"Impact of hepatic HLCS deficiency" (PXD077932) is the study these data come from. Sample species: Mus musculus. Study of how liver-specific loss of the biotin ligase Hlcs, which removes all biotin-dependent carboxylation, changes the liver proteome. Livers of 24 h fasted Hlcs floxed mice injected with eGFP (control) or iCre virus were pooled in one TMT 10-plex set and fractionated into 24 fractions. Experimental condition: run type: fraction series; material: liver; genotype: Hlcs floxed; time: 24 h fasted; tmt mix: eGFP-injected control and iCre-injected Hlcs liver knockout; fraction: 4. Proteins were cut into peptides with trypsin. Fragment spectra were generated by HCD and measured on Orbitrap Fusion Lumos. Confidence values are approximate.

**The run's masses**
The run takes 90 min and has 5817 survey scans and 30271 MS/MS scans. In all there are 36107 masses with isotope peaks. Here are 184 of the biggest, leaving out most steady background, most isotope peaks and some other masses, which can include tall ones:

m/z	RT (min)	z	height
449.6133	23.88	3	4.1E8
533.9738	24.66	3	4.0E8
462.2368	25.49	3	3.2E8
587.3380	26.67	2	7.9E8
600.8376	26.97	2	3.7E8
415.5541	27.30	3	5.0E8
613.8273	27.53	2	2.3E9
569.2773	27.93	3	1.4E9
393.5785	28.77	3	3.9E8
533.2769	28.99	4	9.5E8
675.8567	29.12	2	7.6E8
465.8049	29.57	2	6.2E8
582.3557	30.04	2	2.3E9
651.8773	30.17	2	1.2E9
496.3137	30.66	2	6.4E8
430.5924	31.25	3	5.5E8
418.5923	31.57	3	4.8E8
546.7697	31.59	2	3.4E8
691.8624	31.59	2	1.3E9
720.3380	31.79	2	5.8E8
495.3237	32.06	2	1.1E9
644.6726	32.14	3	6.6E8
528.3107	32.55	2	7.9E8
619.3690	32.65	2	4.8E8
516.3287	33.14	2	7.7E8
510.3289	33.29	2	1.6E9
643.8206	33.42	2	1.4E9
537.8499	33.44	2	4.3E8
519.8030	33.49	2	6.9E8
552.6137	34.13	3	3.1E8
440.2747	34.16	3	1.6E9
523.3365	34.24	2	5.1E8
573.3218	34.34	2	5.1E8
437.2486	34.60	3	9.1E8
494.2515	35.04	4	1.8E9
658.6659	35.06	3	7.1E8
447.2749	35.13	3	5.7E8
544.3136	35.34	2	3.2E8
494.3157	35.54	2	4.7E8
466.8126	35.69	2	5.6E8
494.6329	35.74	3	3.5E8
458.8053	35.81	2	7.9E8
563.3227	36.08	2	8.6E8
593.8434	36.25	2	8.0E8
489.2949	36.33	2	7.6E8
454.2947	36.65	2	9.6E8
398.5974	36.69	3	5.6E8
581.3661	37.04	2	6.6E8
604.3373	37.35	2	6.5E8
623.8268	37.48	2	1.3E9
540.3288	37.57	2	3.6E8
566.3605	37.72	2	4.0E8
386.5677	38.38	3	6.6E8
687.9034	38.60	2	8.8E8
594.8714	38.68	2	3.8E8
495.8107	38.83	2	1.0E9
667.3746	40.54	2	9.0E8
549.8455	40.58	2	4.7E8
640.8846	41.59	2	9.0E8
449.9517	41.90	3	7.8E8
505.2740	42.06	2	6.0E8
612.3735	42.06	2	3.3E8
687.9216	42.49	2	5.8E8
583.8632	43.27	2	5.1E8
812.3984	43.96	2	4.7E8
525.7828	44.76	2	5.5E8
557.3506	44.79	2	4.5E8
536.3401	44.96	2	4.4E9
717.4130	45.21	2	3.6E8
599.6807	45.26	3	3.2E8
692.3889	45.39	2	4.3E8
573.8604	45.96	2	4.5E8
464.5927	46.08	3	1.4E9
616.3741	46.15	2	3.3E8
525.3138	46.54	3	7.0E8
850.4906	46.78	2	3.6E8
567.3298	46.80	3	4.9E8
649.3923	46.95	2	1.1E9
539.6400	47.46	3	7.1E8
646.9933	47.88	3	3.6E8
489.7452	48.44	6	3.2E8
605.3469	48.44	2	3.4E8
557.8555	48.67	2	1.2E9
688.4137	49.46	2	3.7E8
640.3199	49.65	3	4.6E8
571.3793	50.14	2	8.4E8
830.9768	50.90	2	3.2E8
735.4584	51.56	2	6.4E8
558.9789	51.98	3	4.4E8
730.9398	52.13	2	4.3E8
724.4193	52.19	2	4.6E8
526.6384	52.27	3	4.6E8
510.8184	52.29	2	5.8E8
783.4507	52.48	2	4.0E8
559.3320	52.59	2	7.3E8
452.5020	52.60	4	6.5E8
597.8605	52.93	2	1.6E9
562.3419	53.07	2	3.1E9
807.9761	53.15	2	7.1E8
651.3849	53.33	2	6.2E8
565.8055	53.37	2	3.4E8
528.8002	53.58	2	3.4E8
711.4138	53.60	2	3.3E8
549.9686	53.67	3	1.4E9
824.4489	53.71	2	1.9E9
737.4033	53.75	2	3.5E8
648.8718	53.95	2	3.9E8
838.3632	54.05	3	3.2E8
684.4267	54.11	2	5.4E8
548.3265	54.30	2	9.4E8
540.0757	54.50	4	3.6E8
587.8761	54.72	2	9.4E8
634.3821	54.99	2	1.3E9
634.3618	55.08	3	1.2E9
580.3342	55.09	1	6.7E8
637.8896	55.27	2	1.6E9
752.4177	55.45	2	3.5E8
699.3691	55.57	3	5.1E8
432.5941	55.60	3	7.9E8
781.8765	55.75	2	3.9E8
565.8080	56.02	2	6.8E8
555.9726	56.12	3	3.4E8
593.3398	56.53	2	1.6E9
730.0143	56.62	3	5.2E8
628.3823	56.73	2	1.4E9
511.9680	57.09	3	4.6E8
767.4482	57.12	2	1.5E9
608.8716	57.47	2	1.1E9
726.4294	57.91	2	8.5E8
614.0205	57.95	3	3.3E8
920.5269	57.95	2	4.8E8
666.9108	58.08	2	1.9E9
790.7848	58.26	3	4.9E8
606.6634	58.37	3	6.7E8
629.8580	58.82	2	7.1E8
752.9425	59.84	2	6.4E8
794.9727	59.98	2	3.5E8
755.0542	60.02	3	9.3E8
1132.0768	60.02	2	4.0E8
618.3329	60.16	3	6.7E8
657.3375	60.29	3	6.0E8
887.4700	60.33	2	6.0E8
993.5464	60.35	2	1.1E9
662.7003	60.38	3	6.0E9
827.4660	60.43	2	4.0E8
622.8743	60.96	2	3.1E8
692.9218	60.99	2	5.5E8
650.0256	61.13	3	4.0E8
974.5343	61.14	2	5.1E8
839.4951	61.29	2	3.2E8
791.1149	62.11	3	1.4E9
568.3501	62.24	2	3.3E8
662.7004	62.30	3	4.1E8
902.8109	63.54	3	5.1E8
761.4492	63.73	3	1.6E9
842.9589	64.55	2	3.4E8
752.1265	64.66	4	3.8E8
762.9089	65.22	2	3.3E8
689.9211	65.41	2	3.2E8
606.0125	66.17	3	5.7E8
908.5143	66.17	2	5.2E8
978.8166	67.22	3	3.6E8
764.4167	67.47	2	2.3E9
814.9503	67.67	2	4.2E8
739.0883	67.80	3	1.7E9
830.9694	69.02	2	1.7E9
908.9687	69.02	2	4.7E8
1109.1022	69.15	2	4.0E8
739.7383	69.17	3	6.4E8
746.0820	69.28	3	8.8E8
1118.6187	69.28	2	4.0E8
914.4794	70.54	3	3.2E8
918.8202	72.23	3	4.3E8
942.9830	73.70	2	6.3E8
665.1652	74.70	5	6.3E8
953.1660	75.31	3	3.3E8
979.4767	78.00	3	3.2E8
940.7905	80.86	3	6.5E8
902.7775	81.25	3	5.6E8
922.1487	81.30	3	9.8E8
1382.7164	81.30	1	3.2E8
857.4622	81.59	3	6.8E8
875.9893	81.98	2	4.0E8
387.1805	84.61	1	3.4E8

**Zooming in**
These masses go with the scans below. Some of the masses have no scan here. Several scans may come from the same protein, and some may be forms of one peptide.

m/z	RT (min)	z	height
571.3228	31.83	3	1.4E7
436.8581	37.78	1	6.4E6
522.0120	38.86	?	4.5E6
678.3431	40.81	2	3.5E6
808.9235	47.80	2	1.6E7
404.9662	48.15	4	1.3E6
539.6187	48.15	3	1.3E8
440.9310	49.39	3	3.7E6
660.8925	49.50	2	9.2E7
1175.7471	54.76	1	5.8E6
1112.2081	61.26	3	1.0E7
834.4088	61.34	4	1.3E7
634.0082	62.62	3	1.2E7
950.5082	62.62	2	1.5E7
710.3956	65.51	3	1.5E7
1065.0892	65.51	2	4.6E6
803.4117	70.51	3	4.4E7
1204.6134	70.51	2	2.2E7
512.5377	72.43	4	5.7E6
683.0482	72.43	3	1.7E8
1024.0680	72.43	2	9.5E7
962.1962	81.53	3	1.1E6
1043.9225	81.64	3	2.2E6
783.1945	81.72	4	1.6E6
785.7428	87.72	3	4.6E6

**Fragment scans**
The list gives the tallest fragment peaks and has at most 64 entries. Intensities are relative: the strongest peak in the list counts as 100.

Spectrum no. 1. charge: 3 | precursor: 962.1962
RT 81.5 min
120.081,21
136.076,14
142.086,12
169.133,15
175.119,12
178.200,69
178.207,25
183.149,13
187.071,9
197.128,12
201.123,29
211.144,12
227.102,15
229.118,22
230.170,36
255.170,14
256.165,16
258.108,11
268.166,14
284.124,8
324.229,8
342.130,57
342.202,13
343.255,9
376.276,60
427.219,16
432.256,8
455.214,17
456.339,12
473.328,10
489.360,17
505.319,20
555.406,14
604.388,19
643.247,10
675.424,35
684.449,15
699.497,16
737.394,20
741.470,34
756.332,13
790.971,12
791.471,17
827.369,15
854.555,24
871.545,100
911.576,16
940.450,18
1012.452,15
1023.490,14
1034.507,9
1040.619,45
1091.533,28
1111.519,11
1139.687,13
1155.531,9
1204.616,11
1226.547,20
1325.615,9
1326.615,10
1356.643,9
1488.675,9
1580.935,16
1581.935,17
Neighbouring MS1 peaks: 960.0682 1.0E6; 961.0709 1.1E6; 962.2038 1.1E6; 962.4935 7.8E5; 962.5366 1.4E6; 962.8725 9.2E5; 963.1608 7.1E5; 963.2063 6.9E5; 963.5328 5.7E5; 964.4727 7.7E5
Ion assignments:
ion	m/z
y1	376.276
y2	505.319
y3	604.388
y4	675.424
y6	871.545
b3	256.165
int(GIP)	268.166
int(IIP)	324.229
int(PED)	342.130
int(DII)	342.202
int(IPED)	455.214
imm. F	120.081
intact tag	230.170
Suggested sequence: AIALLEQFASMTGIPEDIIPVAVEK(+229.16)
Match confidence: 85%
Alternatives: n/a
Source protein: Carboxylesterase 1F (Ces1f, Q91WU0)

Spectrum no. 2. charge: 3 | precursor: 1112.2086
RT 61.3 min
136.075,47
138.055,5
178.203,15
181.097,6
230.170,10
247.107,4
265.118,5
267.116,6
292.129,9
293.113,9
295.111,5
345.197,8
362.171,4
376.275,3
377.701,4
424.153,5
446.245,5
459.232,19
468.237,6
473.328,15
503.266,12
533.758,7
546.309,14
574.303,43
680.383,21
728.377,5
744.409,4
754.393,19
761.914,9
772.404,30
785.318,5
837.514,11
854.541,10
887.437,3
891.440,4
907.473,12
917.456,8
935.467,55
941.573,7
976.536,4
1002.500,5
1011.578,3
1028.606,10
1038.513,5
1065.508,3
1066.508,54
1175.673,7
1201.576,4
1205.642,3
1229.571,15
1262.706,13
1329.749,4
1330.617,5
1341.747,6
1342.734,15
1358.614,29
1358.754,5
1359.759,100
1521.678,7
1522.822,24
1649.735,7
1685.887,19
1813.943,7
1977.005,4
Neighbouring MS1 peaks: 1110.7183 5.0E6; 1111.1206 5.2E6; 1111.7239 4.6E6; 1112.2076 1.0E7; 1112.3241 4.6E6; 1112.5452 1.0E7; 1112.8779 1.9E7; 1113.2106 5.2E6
Ion assignments:
ion	m/z
y1	376.275
y2	473.328
y5	854.541
y6	941.573
y7	1028.606
y8	1175.673
y9	1262.706
y10	1359.759
y10^2	680.383
y11	1522.822
y11^2	761.914
y12	1685.887
y13	1813.943
y13^2	907.473
y14	1977.005
b1	345.197
b2	446.245
b3	503.266
b4	574.303
b6	772.404
b7	935.467
b8	1066.508
b9	1229.571
b10	1358.614
b11	1521.678
b12	1649.735
y5-17	837.514
y7-17	1011.578
y10-18	1341.747
y10-17	1342.734
b6-18	754.393
b7-18	917.456
a4	546.309
a6	744.409
a8	1038.513
a9	1201.576
a10	1330.617
int(TY-18)	247.107
int(TY)	265.118
int(YM-28)	267.116
int(YQ)	292.129
int(YE)	293.113
int(YM)	295.111
int(PTY)	362.171
int(MYE)	424.153
int(PTYMYE)	785.318
imm. Y	136.075
intact tag	230.170
Suggested sequence: (+229.16)-DTGAPTYMYEYQYYPSFSSPQRPK(+229.16)
Match confidence: 99%
Alternatives: n/a
Source protein: Carboxylesterase 1F (Ces1f, Q91WU0)

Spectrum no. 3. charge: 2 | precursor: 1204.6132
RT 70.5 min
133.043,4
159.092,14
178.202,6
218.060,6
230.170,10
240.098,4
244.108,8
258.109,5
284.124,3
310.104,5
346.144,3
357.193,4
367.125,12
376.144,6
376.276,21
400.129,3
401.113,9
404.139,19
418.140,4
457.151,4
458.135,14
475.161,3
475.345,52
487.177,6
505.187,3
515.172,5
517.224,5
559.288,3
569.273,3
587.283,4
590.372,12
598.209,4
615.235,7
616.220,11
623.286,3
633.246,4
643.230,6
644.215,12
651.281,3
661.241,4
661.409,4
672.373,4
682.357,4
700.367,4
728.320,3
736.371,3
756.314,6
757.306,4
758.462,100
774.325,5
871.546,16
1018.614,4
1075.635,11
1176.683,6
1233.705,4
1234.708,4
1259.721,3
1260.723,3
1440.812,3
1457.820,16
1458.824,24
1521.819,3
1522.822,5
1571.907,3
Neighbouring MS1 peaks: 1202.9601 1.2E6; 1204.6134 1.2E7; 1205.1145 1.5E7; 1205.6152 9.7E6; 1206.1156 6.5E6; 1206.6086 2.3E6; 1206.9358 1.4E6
Ion assignments:
ion	m/z
y1	376.276
y2	475.345
y3	590.372
y4	661.409
y5	758.462
y6	871.546
y7	1018.614
y8	1075.635
y9	1176.683
y12	1521.819
b2	258.109
b3	418.140
b4	475.161
b5	661.241
b6	774.325
y10-64	1259.721
y12-64	1457.820
b2-18	240.098
b3-18	400.129
b3-17	401.113
b4-18	457.151
b4-17	458.135
b5-18	643.230
b5-17	644.215
b6-18	756.314
a5	633.246
int(C(+57.02)G)	218.060
int(GW)	244.108
int(PAD)	284.124
int(PTM(+15.99))	346.144
int(GWL)	357.193
int(C(+57.02)GW)	404.139
int(C(+57.02)GWL)	517.224
int(PTM(+15.99)TGF)	651.281
imm. C(cam)	133.043
imm. W	159.092
intact tag	230.170
y10-64+i	1260.723
y12-64+i	1458.824
y12+i	1522.822
Suggested sequence: QEC(+57.02)GWLLPTM(+15.99)TGFLPADVK(+229.16)
Match confidence: 98%
Alternatives: n/a
Source protein: Carboxylesterase 1F (Ces1f, Q91WU0)

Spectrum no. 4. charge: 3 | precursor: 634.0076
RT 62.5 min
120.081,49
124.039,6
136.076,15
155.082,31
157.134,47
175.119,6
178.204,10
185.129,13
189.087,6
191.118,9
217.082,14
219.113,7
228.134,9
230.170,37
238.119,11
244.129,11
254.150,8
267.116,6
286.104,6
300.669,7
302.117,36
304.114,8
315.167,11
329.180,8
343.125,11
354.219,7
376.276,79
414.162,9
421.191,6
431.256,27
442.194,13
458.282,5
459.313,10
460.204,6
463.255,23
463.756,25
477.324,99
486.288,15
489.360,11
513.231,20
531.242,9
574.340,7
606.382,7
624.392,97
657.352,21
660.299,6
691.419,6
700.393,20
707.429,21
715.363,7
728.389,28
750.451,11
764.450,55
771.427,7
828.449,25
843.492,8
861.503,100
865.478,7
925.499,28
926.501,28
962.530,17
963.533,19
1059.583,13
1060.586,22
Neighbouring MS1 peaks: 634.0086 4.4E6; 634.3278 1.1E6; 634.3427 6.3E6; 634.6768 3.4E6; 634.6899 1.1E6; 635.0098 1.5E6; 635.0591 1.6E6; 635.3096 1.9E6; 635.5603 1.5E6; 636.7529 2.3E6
Ion assignments:
ion	m/z
y1	376.276
y2	477.324
y3	624.392
y4	771.427
y5	828.449
y6	925.499
y6^2	463.255
b2	185.129
b8	715.363
y2-18	459.313
y3-18	606.382
y4-64	707.429
y5-64	764.450
y6-64	861.503
y6-64^2	431.256
b3-18	254.150
a2	157.134
int(GVA)	228.134
int(SGV)	244.129
int(SES-18)	286.104
int(PGM(+15.99))	302.117
int(SES)	304.114
int(SGVA)	315.167
imm. F	120.081
intact tag	230.170
y6^2+i	463.756
y6+i	926.501
Suggested sequence: AISESGVAFIPGM(+15.99)FTK(+229.16)
Match confidence: 99%
Alternatives: n/a
Source protein: Carboxylesterase 1F (Ces1f, Q91WU0)

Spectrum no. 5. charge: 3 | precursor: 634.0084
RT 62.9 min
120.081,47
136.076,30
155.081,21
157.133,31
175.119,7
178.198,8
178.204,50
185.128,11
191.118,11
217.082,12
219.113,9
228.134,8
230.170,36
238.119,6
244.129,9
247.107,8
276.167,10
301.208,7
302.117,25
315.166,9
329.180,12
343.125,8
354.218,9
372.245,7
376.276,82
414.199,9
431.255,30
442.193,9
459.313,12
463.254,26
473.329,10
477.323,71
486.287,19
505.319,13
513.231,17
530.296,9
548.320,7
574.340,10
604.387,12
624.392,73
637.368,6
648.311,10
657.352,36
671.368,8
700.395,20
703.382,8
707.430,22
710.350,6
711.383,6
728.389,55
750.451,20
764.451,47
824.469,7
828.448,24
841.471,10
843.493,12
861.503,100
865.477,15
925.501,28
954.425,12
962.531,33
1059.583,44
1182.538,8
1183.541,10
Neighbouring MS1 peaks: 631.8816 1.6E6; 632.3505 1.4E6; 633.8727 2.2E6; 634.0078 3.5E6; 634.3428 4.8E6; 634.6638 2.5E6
Same precursor as scan 4 and at about the same time. Shared peaks include scan 4's b2, y1, y2, y3, y5, y6 and y6^2.
Ion assignments:
ion	m/z
y1	376.276
y2	477.323
y3	624.392
y5	828.448
y6	925.501
y6^2	463.254
b2	185.128
y2-18	459.313
y4-64	707.430
y5-64	764.451
y6-64	861.503
y6-64^2	431.255
a2	157.133
int(GVA)	228.134
int(SGV)	244.129
int(PGM(+15.99))	302.117
int(SGVA)	315.166
imm. F	120.081
intact tag	230.170
Suggested sequence: AISESGVAFIPGM(+15.99)FTK(+229.16)
Match confidence: 85%
Alternatives: n/a
Source protein: Carboxylesterase 1F (Ces1f, Q91WU0)

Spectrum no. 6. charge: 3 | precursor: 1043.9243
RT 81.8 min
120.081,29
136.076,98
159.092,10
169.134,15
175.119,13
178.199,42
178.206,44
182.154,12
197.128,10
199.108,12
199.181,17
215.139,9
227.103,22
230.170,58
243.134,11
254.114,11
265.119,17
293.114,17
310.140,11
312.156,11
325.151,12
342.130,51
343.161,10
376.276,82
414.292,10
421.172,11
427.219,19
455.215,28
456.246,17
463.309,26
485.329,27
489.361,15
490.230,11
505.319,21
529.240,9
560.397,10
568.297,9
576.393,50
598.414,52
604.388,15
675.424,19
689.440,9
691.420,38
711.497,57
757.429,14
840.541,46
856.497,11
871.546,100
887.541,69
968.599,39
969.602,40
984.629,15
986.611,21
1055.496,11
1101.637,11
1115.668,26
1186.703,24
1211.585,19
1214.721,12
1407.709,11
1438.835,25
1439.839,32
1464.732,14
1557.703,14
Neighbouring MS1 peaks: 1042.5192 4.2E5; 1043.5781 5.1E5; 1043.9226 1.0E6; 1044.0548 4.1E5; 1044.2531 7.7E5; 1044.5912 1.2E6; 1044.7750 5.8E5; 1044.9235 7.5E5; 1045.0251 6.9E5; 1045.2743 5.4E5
Against scan 1, this peptide measures about 245.18 Da heavier. The peaks in common include that scan's y1, y2, y3, y4 and y6.
Ion assignments:
ion	m/z
y1	376.276
y2	505.319
y3	604.388
y4	675.424
y6	871.546
y7	984.629
y11	1438.835
b2	414.292
b3	485.329
b4	598.414
b5	711.497
b6	840.541
b7	968.599
b8	1115.668
b9	1186.703
int(PED)	342.130
int(IPED)	455.215
int(PEDII)	568.297
imm. F	120.081
intact tag	230.170
b7+i	969.602
y11+i	1439.839
Suggested sequence: (+229.16)-AIALLEQFASM(+15.99)TGIPEDIIPVAVEK(+229.16)
Match confidence: 99%
Alternatives: n/a
Source protein: Carboxylesterase 1F (Ces1f, Q91WU0)

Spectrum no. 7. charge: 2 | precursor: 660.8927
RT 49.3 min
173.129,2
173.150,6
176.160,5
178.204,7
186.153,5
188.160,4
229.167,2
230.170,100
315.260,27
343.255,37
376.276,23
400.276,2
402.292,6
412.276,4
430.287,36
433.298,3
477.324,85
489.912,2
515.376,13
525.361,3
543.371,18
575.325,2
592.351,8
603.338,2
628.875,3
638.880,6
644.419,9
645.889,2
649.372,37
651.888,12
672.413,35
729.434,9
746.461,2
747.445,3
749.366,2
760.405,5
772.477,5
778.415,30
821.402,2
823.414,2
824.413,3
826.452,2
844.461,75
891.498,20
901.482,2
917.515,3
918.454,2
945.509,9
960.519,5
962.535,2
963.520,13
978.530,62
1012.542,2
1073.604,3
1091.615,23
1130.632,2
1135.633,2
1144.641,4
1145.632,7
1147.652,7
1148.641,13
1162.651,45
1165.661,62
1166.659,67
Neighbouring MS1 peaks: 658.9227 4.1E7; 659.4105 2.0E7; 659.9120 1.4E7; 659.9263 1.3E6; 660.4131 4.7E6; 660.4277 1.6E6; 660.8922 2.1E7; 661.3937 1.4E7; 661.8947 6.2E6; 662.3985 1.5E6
Ion assignments:
ion	m/z
y1	376.276
y2	477.324
y3	592.351
y4	649.372
y5	778.415
y6	891.498
y7	978.530
b1	343.255
b2	430.287
b3	543.371
b4	672.413
b5	729.434
b6	844.461
b7	945.509
y3-17	575.325
y5-18	760.405
y7-18	960.519
b2-18	412.276
b3-18	525.361
b6-18	826.452
a1	315.260
a2	402.292
a3	515.376
a4	644.419
a7	917.515
prec-18^2	651.888
intact tag	230.170
Suggested sequence: (+229.16)-LSLQ(+0.98)GDTK(+229.16)
Match confidence: 99%
Alternatives: n/a
Source protein: Carboxylesterase 1F (Ces1f, Q91WU0)

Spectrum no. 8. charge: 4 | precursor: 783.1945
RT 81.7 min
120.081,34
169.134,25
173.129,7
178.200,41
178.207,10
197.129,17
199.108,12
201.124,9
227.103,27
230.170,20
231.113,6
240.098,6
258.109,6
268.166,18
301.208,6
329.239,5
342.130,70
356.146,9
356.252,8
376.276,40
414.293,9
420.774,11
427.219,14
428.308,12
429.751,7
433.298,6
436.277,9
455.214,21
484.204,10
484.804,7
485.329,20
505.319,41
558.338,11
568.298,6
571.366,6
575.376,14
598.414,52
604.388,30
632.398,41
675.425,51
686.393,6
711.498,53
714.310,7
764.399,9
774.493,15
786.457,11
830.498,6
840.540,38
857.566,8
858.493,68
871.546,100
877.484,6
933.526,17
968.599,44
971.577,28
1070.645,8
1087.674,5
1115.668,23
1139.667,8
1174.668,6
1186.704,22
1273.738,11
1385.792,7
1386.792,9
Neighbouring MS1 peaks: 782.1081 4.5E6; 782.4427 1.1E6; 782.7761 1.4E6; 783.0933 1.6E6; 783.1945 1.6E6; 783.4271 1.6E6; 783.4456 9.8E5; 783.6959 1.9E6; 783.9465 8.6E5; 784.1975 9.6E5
The same neutral mass as scan 6, in a different charge state and at about the same time. The peaks in common include that scan's b7, b8, b9, y1, y2, y3, y4 and y6.
Ion assignments:
ion	m/z
y1	376.276
y2	505.319
y3	604.388
y4	675.425
y5	774.493
y6	871.546
y6^2	436.277
b1	301.208
b2	414.293
b3	485.329
b4	598.414
b5	711.498
b6	840.540
b7	968.599
b8	1115.668
b9	1186.704
b10	1273.738
a8	1087.674
int(PV-28)	169.134
int(PV)	197.129
int(PE-28)	199.108
int(PE)	227.103
int(EQ-18)	240.098
int(EQ)	258.109
int(GIP)	268.166
int(PED)	342.130
int(IPED)	455.214
int(PEDII)	568.298
imm. F	120.081
intact tag	230.170
Suggested sequence: (+229.16)-AIALLEQFASM(+15.99)TGIPEDIIPVAVEK(+229.16)
Match confidence: 99%
Alternatives: n/a
Source protein: Carboxylesterase 1F (Ces1f, Q91WU0)
Further peaks fit a co-eluting peptide: (+229.16)-EIVTNFLAGFEP [z=2] - b3 571.366, b5 786.457, b6 933.526, b9 1174.668

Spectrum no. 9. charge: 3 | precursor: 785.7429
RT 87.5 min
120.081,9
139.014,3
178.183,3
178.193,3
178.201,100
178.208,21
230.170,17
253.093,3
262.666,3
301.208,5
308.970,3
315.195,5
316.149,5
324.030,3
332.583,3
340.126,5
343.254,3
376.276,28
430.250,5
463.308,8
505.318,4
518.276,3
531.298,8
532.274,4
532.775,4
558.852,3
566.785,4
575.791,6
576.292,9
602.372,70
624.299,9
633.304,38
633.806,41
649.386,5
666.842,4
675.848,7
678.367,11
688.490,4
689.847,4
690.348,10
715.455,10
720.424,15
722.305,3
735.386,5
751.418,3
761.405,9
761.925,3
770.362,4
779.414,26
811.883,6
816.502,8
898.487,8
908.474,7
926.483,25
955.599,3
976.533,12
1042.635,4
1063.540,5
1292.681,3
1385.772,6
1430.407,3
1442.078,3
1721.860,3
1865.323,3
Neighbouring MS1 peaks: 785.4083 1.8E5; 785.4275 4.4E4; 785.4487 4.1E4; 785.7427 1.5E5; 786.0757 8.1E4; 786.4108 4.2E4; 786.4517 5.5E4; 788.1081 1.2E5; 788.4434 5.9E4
Ion assignments: no assignments
Suggested sequence: no reliable match

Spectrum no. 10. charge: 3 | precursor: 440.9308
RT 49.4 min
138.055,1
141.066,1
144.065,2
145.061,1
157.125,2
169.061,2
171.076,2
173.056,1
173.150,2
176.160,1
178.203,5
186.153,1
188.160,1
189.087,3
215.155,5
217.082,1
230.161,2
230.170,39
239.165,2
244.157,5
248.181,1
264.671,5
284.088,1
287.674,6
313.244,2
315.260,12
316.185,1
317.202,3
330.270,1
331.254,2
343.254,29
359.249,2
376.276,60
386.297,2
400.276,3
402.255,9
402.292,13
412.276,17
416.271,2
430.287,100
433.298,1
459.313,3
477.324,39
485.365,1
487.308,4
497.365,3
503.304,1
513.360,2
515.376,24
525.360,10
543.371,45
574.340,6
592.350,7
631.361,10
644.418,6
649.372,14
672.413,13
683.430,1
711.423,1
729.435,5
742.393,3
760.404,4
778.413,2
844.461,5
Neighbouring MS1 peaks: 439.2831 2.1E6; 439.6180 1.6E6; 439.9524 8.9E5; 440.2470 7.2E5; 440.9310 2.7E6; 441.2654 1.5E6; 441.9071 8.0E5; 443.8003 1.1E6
The same neutral mass as scan 7, at another charge and at about the same time. The peaks in common include scan 7's b4, b5, b6, y1, y2, y3, y4 and y5.
Ion assignments:
ion	m/z
y1	376.276
y2	477.324
y2^2	239.165
y3	592.350
y4	649.372
y5	778.413
b1	343.254
b2	430.287
b3	543.371
b4	672.413
b5	729.435
b6	844.461
y1-17	359.249
y2-18	459.313
y2-18^2	230.161
y3-18	574.340
y3-18^2	287.674
y4-18	631.361
y4-18^2	316.185
y5-18	760.404
b2-18	412.276
b3-18	525.360
b5-18	711.423
a1	315.260
a2	402.292
a3	515.376
a4	644.418
int(GD-28)	145.061
int(GD)	173.056
int(DT-28)	189.087
int(DT)	217.082
intact tag	230.170
Suggested sequence: (+229.16)-LSLQ(+0.98)GDTK(+229.16)
Match confidence: 99%
Alternatives: n/a
Source protein: Carboxylesterase 1F (Ces1f, Q91WU0)

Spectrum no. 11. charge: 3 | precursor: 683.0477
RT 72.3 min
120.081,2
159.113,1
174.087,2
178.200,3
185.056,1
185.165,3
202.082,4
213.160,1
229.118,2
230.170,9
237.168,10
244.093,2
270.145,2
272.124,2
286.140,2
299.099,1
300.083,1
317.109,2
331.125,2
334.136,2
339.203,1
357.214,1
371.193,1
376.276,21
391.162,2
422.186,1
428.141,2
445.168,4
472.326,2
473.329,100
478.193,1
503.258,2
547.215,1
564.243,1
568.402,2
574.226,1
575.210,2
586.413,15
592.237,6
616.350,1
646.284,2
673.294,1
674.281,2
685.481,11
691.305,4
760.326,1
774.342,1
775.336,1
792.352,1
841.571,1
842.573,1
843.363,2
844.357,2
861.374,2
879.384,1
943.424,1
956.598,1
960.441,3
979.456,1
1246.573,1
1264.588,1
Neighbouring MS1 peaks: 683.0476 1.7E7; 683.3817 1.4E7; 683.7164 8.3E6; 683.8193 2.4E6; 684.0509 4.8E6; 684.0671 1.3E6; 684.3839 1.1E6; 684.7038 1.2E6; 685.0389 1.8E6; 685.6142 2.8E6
Ion assignments:
ion	m/z
y1	376.276
y2	473.329
y2^2	237.168
y3	586.413
y4	685.481
y6	841.571
y7	956.598
b2	202.082
b3	317.109
b4	445.168
b5	592.237
b6	691.305
b7	792.352
b8	879.384
y3-18	568.402
b2-17	185.056
b3-18	299.099
b3-17	300.083
b4-17	428.141
b5-18	574.226
b5-17	575.210
b6-18	673.294
b6-17	674.281
b7-18	774.342
b8-18	861.374
b9-18	960.441
a2	174.087
a5	564.243
int(VL-28)	185.165
int(VL)	213.160
int(LD)	229.118
int(DQ)	244.093
int(DGV)	272.124
int(LDG)	286.140
int(SDQ)	331.125
int(DGVV)	371.193
int(DQF)	391.162
int(SDQF)	478.193
imm. F	120.081
intact tag	230.170
y6+i	842.573
Suggested sequence: NSDQFVTSVLDGVVLPK(+229.16)
Match confidence: 99%
Alternatives: n/a
Source protein: Carboxylesterase 1F (Ces1f, Q91WU0)

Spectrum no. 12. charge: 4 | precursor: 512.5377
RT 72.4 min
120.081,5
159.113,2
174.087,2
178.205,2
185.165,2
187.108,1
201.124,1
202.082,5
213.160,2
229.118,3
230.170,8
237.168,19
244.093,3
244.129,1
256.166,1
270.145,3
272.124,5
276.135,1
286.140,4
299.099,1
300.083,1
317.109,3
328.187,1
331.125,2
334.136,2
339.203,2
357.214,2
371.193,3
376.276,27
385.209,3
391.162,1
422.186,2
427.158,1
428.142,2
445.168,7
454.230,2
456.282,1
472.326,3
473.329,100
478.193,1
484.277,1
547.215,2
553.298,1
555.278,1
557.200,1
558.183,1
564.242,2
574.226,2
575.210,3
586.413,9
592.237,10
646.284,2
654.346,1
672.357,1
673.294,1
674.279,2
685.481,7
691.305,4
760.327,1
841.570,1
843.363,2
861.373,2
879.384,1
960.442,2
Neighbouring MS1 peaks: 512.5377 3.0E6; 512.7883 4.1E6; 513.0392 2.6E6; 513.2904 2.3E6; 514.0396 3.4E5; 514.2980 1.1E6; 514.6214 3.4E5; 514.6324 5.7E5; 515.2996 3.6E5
The same neutral mass as scan 11, in a different charge state and at about the same time. Recurring here: that scan's b6, b8, y1, y2, y2^2, y3, y4 and y6.
Ion assignments:
ion	m/z
y1	376.276
y2	473.329
y2^2	237.168
y3	586.413
y4	685.481
y6	841.570
b2	202.082
b3	317.109
b4	445.168
b5	592.237
b6	691.305
b8	879.384
b3-18	299.099
b3-17	300.083
b4-18	427.158
b4-17	428.142
b5-18	574.226
b5-17	575.210
b6-18	673.294
b6-17	674.279
b8-18	861.373
b9-18	960.442
a2	174.087
a5	564.242
int(SV-28)	159.113
int(VL-28)	185.165
int(SV)	187.108
int(VT)	201.124
int(VL)	213.160
int(LD)	229.118
int(DQ)	244.093
int(GVV)	256.166
int(DGV)	272.124
int(QF)	276.135
int(LDG)	286.140
int(VLD)	328.187
int(SDQ)	331.125
int(DGVV)	371.193
int(VLDG)	385.209
int(DQF)	391.162
int(SDQF)	478.193
imm. F	120.081
intact tag	230.170
Suggested sequence: NSDQFVTSVLDGVVLPK(+229.16)
Match confidence: 99%
Alternatives: n/a
Source protein: Carboxylesterase 1F (Ces1f, Q91WU0)

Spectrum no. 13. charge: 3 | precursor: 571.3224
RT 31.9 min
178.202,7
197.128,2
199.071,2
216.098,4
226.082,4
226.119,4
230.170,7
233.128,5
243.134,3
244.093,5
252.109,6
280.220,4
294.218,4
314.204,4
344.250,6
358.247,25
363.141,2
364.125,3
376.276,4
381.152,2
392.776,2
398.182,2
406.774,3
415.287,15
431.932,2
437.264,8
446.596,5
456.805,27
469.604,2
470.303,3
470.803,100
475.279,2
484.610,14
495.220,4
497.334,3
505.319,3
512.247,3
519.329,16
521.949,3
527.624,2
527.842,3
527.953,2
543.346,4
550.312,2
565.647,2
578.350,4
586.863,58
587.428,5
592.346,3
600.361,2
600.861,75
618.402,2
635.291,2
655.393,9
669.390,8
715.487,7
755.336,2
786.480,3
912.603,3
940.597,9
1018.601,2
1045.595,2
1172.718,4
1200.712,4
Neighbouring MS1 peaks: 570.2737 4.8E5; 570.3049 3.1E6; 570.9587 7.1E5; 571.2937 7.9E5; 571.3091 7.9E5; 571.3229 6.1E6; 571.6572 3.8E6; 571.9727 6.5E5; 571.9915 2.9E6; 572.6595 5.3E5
Ion assignments:
ion	m/z
y4	512.247
b1	587.428
b1^2	294.218
b2	715.487
b2^2	358.247
b3^2	406.774
b4	940.597
b4^2	470.803
b5^2	519.329
b6	1200.712
b6^2	600.861
b7^2	669.390
y2-18	243.134
y4-17	495.220
y6-17	755.336
b6-17^2	592.346
a4	912.603
a6	1172.718
prec-17^3	565.647
int(NE-28)	216.098
int(NE-18)	226.082
int(QP)	226.119
int(NE)	244.093
int(HN)	252.109
int(HNE-18)	363.141
int(HNE)	381.152
int(PYH)	398.182
intact tag	230.170
Suggested sequence: (+229.16)-K(+229.16)QPQPYHNEL
Match confidence: 99%
Alternatives: n/a
Source protein: Carboxylesterase 1F (Ces1f, Q91WU0)

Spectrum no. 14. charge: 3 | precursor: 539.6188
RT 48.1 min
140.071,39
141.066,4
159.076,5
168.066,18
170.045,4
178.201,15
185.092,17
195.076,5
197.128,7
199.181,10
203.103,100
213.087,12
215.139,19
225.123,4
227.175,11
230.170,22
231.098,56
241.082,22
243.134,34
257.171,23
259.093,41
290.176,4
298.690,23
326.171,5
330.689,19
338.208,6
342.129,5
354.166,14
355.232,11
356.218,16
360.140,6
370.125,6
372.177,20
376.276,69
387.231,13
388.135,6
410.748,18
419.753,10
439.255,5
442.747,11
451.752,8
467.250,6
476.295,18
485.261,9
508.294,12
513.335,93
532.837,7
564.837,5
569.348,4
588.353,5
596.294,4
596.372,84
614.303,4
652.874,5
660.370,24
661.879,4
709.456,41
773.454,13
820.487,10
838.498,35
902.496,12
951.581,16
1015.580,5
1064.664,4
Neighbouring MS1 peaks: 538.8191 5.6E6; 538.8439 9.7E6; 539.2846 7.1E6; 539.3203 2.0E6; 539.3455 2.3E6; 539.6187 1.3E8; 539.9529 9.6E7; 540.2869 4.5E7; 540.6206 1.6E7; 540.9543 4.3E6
Ion assignments:
ion	m/z
y1	376.276
y2	513.335
y2^2	257.171
y3	660.370
y3^2	330.689
y4	773.454
y4^2	387.231
y5	902.496
y5^2	451.752
y6	1015.580
y6^2	508.294
y7^2	564.837
b2	231.098
b3	360.140
y3-64	596.372
y3-64^2	298.690
y4-64	709.456
y4-64^2	355.232
y5-64	838.498
y5-64^2	419.753
y5-18^2	442.747
y6-64	951.581
y6-64^2	476.295
y7-64	1064.664
y7-64^2	532.837
b2-18	213.087
b3-18	342.129
a2	203.103
int(LL-28)	199.181
int(EL-28)	215.139
int(EL-18)	225.123
int(LL)	227.175
int(EE-18)	241.082
int(EL)	243.134
int(EE)	259.093
int(ELL-18)	338.208
int(EEL-18)	354.166
int(ELL)	356.218
int(EEE-18)	370.125
int(EEL)	372.177
int(EEE)	388.135
int(EELL)	485.261
intact tag	230.170
Suggested sequence: TEEELLEIM(+15.99)HK(+229.16)
Match confidence: 99%
Alternatives: n/a
Source protein: Carboxylesterase 1F (Ces1f, Q91WU0)

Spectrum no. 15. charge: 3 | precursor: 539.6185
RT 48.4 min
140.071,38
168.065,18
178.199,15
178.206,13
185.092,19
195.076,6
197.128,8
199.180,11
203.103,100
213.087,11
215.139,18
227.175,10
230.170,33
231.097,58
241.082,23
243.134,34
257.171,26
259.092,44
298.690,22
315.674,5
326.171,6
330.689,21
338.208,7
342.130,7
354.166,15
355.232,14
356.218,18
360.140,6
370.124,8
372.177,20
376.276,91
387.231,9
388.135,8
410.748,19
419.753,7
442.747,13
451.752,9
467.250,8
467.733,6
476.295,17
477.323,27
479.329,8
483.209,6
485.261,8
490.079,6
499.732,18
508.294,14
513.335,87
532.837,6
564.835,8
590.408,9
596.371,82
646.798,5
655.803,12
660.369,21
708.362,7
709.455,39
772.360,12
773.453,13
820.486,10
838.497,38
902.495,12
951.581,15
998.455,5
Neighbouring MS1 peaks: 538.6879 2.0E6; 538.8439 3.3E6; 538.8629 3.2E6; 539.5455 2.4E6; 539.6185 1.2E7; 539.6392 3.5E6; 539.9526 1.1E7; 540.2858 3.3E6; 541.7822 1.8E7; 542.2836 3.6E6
The same precursor as scan 14 and at about the same time. Recurring here: scan 14's y3, y3^2, y4, y4^2, y5, y5^2, y6^2 and y7^2.
Ion assignments:
ion	m/z
y1	376.276
y2	513.335
y2^2	257.171
y3	660.369
y3^2	330.689
y4	773.453
y4^2	387.231
y5	902.495
y5^2	451.752
y6^2	508.294
y7^2	564.835
b2	231.097
b3	360.140
y3-64	596.371
y3-64^2	298.690
y4-64	709.455
y4-64^2	355.232
y5-64	838.497
y5-64^2	419.753
y5-18^2	442.747
y6-64	951.581
y6-64^2	476.295
y7-64^2	532.837
b2-18	213.087
b3-18	342.130
a2	203.103
int(ELL-18)	338.208
int(EEL-18)	354.166
int(ELL)	356.218
int(EEE-18)	370.124
int(EEL)	372.177
int(EEE)	388.135
int(EELL)	485.261
intact tag	230.170
Suggested sequence: TEEELLEIM(+15.99)HK(+229.16)
Match confidence: 99%
Alternatives: n/a
Source protein: Carboxylesterase 1F (Ces1f, Q91WU0)

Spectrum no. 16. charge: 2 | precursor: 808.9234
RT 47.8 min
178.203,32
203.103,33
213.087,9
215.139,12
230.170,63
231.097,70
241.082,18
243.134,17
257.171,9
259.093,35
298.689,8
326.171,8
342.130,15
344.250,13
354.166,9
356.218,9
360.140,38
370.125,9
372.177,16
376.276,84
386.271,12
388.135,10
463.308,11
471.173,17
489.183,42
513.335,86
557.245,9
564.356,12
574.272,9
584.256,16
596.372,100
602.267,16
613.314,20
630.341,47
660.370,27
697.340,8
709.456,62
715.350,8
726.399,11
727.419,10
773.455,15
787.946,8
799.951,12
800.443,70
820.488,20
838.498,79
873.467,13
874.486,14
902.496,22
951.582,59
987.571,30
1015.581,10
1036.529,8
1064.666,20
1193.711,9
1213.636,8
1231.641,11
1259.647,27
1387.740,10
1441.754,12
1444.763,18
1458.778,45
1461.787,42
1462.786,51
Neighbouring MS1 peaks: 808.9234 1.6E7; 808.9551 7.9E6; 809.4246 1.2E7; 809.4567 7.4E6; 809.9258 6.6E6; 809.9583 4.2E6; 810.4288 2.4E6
Same neutral mass as scan 15, at another charge. Shared peaks include that scan's b2, b3, y1, y2, y3, y4 and y5.
Ion assignments:
ion	m/z
y1	376.276
y2	513.335
y3	660.370
y4	773.455
y5	902.496
y6	1015.581
b2	231.097
b3	360.140
b4	489.183
b5	602.267
b6	715.350
y3-64	596.372
y4-64	709.456
y5-64	838.498
y6-64	951.582
y7-64	1064.666
y8-64	1193.711
b2-18	213.087
b3-18	342.130
b4-18	471.173
b5-18	584.256
b6-18	697.340
a2	203.103
a5	574.272
int(EEL-18)	354.166
int(ELL)	356.218
int(EEE-18)	370.125
int(EEL)	372.177
int(EEE)	388.135
intact tag	230.170
Suggested sequence: TEEELLEIM(+15.99)HK(+229.16)
Match confidence: 99%
Alternatives: n/a
Source protein: Carboxylesterase 1F (Ces1f, Q91WU0)

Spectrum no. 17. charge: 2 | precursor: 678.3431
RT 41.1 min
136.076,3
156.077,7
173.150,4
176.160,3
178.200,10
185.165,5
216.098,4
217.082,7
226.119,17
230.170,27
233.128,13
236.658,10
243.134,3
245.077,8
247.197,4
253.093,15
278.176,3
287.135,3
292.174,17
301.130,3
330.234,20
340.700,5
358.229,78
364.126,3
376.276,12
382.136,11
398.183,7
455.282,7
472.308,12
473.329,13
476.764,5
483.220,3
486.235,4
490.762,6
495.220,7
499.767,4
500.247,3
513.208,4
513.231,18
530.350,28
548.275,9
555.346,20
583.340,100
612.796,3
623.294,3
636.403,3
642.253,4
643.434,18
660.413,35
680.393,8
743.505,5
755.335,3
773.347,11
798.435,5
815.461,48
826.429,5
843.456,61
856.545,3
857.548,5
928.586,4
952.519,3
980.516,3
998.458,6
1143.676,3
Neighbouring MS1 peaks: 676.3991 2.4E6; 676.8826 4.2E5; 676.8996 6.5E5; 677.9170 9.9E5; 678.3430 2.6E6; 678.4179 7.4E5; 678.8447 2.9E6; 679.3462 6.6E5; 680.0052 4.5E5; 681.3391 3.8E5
Ion assignments:
ion	m/z
y4	513.231
y6	773.347
y8	998.458
b1	358.229
b2	455.282
b3	583.340
b4	680.393
b5	843.456
b6	980.516
b6^2	490.762
b7^2	548.275
b8^2	612.796
y2-18	243.134
y4-18	495.220
y6-18	755.335
b5-17	826.429
a1	330.234
a3	555.346
a5	815.461
a6	952.519
int(N(+0.98)E-28)	217.082
int(PQ)	226.119
int(N(+0.98)E)	245.077
int(HN(+0.98))	253.093
int(YH)	301.130
int(HN(+0.98)E-18)	364.126
int(HN(+0.98)E)	382.136
int(PYH)	398.183
int(PQPY)	486.235
int(PYHN(+0.98))	513.208
int(PQPYH)	623.294
int(PYHN(+0.98)E)	642.253
imm. Y	136.076
intact tag	230.170
Suggested sequence: (+229.16)-QPQPYHN(+0.98)EL
Match confidence: 99%
Alternatives: n/a
Source protein: Carboxylesterase 1F (Ces1f, Q91WU0)

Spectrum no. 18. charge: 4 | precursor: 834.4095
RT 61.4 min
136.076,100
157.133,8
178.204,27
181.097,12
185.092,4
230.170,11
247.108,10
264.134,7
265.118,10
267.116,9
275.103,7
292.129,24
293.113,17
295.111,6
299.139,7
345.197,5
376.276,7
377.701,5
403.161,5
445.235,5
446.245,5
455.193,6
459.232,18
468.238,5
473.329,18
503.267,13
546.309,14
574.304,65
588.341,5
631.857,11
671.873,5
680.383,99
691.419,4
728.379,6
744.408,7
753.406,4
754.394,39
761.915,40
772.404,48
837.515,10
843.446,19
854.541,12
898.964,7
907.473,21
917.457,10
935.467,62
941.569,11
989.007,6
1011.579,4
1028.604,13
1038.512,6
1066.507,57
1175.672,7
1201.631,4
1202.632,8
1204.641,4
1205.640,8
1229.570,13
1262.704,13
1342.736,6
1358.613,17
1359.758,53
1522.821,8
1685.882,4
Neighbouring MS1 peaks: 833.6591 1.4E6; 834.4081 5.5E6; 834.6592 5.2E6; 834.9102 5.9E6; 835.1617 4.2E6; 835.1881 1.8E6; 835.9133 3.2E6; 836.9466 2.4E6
Same neutral mass as scan 2, at another charge and at about the same time. Recurring here: that scan's y8, y9, y10, y10^2, y11, y11^2, y12 and y13^2.
Ion assignments:
ion	m/z
y1	376.276
y2	473.329
y5	854.541
y6	941.569
y7	1028.604
y8	1175.672
y8^2	588.341
y9	1262.704
y9^2	631.857
y10	1359.758
y10^2	680.383
y11	1522.821
y11^2	761.915
y12	1685.882
y12^2	843.446
y13^2	907.473
y14^2	989.007
b1	345.197
b2	446.245
b3	503.267
b4	574.304
b6	772.404
b7	935.467
b8	1066.507
b9	1229.570
b10	1358.613
y5-17	837.515
y7-17	1011.579
y10-17	1342.736
y10-17^2	671.873
y11-17^2	753.406
y13-17^2	898.964
b6-18	754.394
b7-18	917.457
a4	546.309
a6	744.408
a8	1038.512
int(PS)	185.092
int(TY-18)	247.108
int(YQ-28)	264.134
int(TY)	265.118
int(YM-28)	267.116
int(YE-18)	275.103
int(YQ)	292.129
int(YE)	293.113
int(YM)	295.111
int(YQY)	455.193
imm. Y	136.076
intact tag	230.170
Suggested sequence: (+229.16)-DTGAPTYMYEYQYYPSFSSPQRPK(+229.16)
Match confidence: 99%
Alternatives: n/a
Source protein: Carboxylesterase 1F (Ces1f, Q91WU0)

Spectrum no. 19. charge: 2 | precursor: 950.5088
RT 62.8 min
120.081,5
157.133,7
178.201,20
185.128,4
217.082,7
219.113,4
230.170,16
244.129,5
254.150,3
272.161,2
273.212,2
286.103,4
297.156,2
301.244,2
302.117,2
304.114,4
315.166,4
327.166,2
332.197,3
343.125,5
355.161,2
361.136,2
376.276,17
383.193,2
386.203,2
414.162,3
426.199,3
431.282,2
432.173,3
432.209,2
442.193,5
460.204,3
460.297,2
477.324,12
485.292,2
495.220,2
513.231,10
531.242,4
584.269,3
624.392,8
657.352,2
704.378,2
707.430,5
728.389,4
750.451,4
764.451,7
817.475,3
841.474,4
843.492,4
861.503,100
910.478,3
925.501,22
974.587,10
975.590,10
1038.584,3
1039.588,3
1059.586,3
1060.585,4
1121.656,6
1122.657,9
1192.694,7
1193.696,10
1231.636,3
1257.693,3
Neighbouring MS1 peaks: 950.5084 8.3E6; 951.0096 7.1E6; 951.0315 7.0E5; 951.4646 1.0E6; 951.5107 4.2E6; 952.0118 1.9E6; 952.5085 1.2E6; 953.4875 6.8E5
The same neutral mass as scan 5, at another charge and at about the same time. The peaks in common include scan 5's b2, y1, y2, y3 and y6.
Ion assignments:
ion	m/z
y1	376.276
y2	477.324
y3	624.392
y6	925.501
y7	1038.584
b2	185.128
b3	272.161
y2-17	460.297
y4-64	707.430
y5-64	764.451
y6-64	861.503
y7-64	974.587
y8-64	1121.656
y9-64	1192.694
b3-18	254.150
b4-18	383.193
a2	157.133
int(SGV)	244.129
int(SES-18)	286.103
int(PGM(+15.99))	302.117
int(SES)	304.114
int(SGVA)	315.166
int(AFI)	332.197
int(SESG)	361.136
imm. F	120.081
intact tag	230.170
y7-64+i	975.590
y7+i	1039.588
y9-64+i	1193.696
Suggested sequence: AISESGVAFIPGM(+15.99)FTK(+229.16)
Match confidence: 60%
Alternatives: AISESGVAFIP(+15.99)GMFTK(+229.16), probability 25%
Positional isomers that this scan does not fully resolve.
Source protein: Carboxylesterase 1F (Ces1f, Q91WU0)

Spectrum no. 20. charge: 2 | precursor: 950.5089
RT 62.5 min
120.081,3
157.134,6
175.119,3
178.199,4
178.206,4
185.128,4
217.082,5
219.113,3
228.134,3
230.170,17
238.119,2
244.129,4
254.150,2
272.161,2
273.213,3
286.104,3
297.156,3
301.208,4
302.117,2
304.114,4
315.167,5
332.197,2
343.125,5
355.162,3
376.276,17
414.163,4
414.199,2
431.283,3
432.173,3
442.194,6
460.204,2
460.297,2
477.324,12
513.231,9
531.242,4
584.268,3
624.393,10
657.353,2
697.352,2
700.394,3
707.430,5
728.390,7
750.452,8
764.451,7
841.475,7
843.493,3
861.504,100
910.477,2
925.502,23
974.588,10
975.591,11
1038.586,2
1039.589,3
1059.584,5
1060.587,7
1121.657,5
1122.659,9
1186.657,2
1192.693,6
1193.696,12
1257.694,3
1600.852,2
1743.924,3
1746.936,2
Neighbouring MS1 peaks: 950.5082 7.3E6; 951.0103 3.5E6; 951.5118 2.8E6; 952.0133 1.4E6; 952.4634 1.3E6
Same neutral mass as scan 5, at another charge and at about the same time. The peaks in common include that scan's b2, y1, y2, y3 and y6.
Ion assignments:
ion	m/z
y1	376.276
y2	477.324
y3	624.393
y6	925.502
y7	1038.586
b2	185.128
b3	272.161
y2-17	460.297
y4-64	707.430
y5-64	764.451
y6-64	861.504
y7-64	974.588
y8-64	1121.657
y9-64	1192.693
b3-18	254.150
b8-18	697.352
a2	157.134
int(GVA)	228.134
int(SGV)	244.129
int(SES-18)	286.104
int(PGM(+15.99))	302.117
int(SES)	304.114
int(SGVA)	315.167
int(AFI)	332.197
imm. F	120.081
intact tag	230.170
y7-64+i	975.591
y7+i	1039.589
Suggested sequence: AISESGVAFIPGM(+15.99)FTK(+229.16)
Match confidence: 60%
Alternatives: AISESGVAFIP(+15.99)GMFTK(+229.16), probability 25%
Positional isomers that this scan does not fully resolve.
Source protein: Carboxylesterase 1F (Ces1f, Q91WU0)

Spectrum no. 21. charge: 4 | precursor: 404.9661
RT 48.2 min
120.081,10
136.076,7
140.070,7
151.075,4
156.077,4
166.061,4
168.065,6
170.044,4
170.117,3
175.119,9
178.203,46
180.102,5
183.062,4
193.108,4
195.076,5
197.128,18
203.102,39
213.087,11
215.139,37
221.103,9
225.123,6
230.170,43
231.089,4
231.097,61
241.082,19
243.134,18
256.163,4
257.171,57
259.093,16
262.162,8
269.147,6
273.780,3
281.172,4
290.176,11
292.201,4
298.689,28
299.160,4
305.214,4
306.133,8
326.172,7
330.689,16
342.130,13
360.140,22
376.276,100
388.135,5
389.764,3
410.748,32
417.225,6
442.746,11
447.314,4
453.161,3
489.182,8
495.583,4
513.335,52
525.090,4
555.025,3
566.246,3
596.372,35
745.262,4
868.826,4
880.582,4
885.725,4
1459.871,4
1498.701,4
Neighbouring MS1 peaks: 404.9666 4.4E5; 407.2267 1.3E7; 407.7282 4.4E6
The same neutral mass as scan 14, at another charge and at about the same time. The peaks in common include scan 14's b2, b3, y1, y2, y2^2 and y3^2.
Ion assignments:
ion	m/z
y1	376.276
y2	513.335
y2^2	257.171
y3^2	330.689
b2	231.097
b3	360.140
b4	489.182
y3-64	596.372
y3-64^2	298.689
y5-18^2	442.746
b2-18	213.087
b3-18	342.130
a2	203.102
int(EL-28)	215.139
int(EL-18)	225.123
int(EE-18)	241.082
int(EL)	243.134
int(EE)	259.093
int(EEE)	388.135
intact tag	230.170
Suggested sequence: TEEELLEIM(+15.99)HK(+229.16)
Match confidence: 99%
Alternatives: n/a
Source protein: Carboxylesterase 1F (Ces1f, Q91WU0)

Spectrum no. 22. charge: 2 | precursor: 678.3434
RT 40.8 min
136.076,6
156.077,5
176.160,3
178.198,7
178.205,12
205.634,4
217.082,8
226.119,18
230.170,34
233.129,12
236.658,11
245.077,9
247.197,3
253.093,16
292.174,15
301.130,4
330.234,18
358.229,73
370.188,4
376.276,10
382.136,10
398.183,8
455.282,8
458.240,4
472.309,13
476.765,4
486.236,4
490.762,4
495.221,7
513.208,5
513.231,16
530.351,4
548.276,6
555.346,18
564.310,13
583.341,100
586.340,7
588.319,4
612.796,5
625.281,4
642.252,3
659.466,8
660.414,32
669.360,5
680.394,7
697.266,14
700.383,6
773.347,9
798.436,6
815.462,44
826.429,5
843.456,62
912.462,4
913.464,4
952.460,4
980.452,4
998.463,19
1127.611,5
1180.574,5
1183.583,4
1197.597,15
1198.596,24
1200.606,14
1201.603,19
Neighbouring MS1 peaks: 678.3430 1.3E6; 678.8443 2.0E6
The same precursor as scan 17 and at about the same time. Shared peaks include scan 17's b4, b5, b6^2, b7^2, b8^2, y4, y6 and y8.
Ion assignments:
ion	m/z
y4	513.231
y6	773.347
y8	998.463
b1	358.229
b2	455.282
b3	583.341
b4	680.394
b5	843.456
b6^2	490.762
b7^2	548.276
b8^2	612.796
y4-18	495.221
y8-18	980.452
b5-17	826.429
a1	330.234
a3	555.346
a5	815.462
int(N(+0.98)E-28)	217.082
int(PQ)	226.119
int(N(+0.98)E)	245.077
int(HN(+0.98))	253.093
int(YH)	301.130
int(HN(+0.98)E)	382.136
int(PYH)	398.183
int(PQPY)	486.236
int(PYHN(+0.98))	513.208
int(PYHN(+0.98)E)	642.252
imm. Y	136.076
intact tag	230.170
Suggested sequence: (+229.16)-QPQPYHN(+0.98)EL
Match confidence: 99%
Alternatives: n/a
Source protein: Carboxylesterase 1F (Ces1f, Q91WU0)

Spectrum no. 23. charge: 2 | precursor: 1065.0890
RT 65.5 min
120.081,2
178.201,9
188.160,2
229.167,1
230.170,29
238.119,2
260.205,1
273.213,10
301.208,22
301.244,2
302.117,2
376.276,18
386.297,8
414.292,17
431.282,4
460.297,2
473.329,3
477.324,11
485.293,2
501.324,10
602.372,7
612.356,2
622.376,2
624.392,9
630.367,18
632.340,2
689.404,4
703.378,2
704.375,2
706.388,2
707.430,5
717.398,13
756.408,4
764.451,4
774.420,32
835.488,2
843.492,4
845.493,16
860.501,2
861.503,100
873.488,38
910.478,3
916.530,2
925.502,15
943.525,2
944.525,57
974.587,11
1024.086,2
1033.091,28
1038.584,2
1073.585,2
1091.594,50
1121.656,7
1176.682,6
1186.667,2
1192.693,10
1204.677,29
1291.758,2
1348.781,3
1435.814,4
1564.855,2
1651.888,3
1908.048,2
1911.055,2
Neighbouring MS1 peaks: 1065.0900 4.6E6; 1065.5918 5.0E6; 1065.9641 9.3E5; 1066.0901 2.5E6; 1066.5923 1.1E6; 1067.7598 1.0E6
Compared with scan 5, the neutral mass is about 229.16 Da heavier. Recurring here: scan 5's y1, y2, y3 and y6. Moved by the same mass: that scan's b2 to 414.292.
Ion assignments:
ion	m/z
y1	376.276
y2	477.324
y3	624.392
y6	925.502
y7	1038.584
b1	301.208
b2	414.292
b3	501.324
b4	630.367
b5	717.398
b6	774.420
b7	873.488
b8	944.525
b9	1091.594
b10	1204.677
y2-17	460.297
y4-64	707.430
y5-64	764.451
y6-64	861.503
y7-64	974.587
y8-64	1121.656
y9-64	1192.693
y10-64	1291.758
y11-64	1348.781
y12-64	1435.814
y13-64	1564.855
y14-64	1651.888
b4-18	612.356
b6-18	756.408
b9-18	1073.585
b10-18	1186.667
a1	273.213
a2	386.297
a3	473.329
a4	602.372
a5	689.404
a7	845.493
a8	916.530
a10	1176.682
prec-64^2	1033.091
int(PGM(+15.99))	302.117
imm. F	120.081
intact tag	230.170
Suggested sequence: (+229.16)-AISESGVAFIPGM(+15.99)FTK(+229.16)
Match confidence: 99%
Alternatives: n/a
Source protein: Carboxylesterase 1F (Ces1f, Q91WU0)

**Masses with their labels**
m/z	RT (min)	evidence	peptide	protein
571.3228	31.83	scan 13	(+229.16)-K(+229.16)QPQPYHNEL	Ces1f
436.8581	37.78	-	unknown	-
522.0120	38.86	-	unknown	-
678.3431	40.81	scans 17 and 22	(+229.16)-QPQPYHN(+0.98)EL	Ces1f
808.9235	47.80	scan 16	TEEELLEIM(+15.99)HK(+229.16)	Ces1f
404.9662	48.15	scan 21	TEEELLEIM(+15.99)HK(+229.16)	Ces1f
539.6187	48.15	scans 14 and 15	TEEELLEIM(+15.99)HK(+229.16)	Ces1f
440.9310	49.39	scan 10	(+229.16)-LSLQ(+0.98)GDTK(+229.16)	Ces1f
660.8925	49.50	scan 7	(+229.16)-LSLQ(+0.98)GDTK(+229.16)	Ces1f
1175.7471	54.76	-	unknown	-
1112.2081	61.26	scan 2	(+229.16)-DTGAPTYMYEYQYYPSFSSPQRPK(+229.16)	Ces1f
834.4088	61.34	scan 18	(+229.16)-DTGAPTYMYEYQYYPSFSSPQRPK(+229.16)	Ces1f
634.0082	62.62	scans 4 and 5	AISESGVAFIPGM(+15.99)FTK(+229.16)	Ces1f
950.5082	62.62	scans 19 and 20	AISESGVAFIPGM(+15.99)FTK(+229.16) (site uncertain)	Ces1f
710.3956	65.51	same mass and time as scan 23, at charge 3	(+229.16)-AISESGVAFIPGM(+15.99)FTK(+229.16)	Ces1f
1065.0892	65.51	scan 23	(+229.16)-AISESGVAFIPGM(+15.99)FTK(+229.16)	Ces1f
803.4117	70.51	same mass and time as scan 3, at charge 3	QEC(+57.02)GWLLPTM(+15.99)TGFLPADVK(+229.16)	Ces1f
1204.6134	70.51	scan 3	QEC(+57.02)GWLLPTM(+15.99)TGFLPADVK(+229.16)	Ces1f
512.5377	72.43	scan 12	NSDQFVTSVLDGVVLPK(+229.16)	Ces1f
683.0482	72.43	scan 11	NSDQFVTSVLDGVVLPK(+229.16)	Ces1f
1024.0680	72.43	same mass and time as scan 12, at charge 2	NSDQFVTSVLDGVVLPK(+229.16)	Ces1f
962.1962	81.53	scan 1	AIALLEQFASMTGIPEDIIPVAVEK(+229.16)	Ces1f
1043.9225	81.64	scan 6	(+229.16)-AIALLEQFASM(+15.99)TGIPEDIIPVAVEK(+229.16)	Ces1f
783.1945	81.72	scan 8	(+229.16)-AIALLEQFASM(+15.99)TGIPEDIIPVAVEK(+229.16)	Ces1f
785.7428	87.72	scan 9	unknown	-

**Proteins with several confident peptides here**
- Scans 1, 2, 3, 4, 5, 6, 7, 8, 10, 11, 12, 13, 14, 15, 16, 17, 18, 19, 20, 21, 22 and 23: 9 peptides of Carboxylesterase 1F (Ces1f, Q91WU0). These scans cover residues 243-258, 289-299, 305-329, 352-370, 376-400, 437-460 and 552-561 of its 561 residues.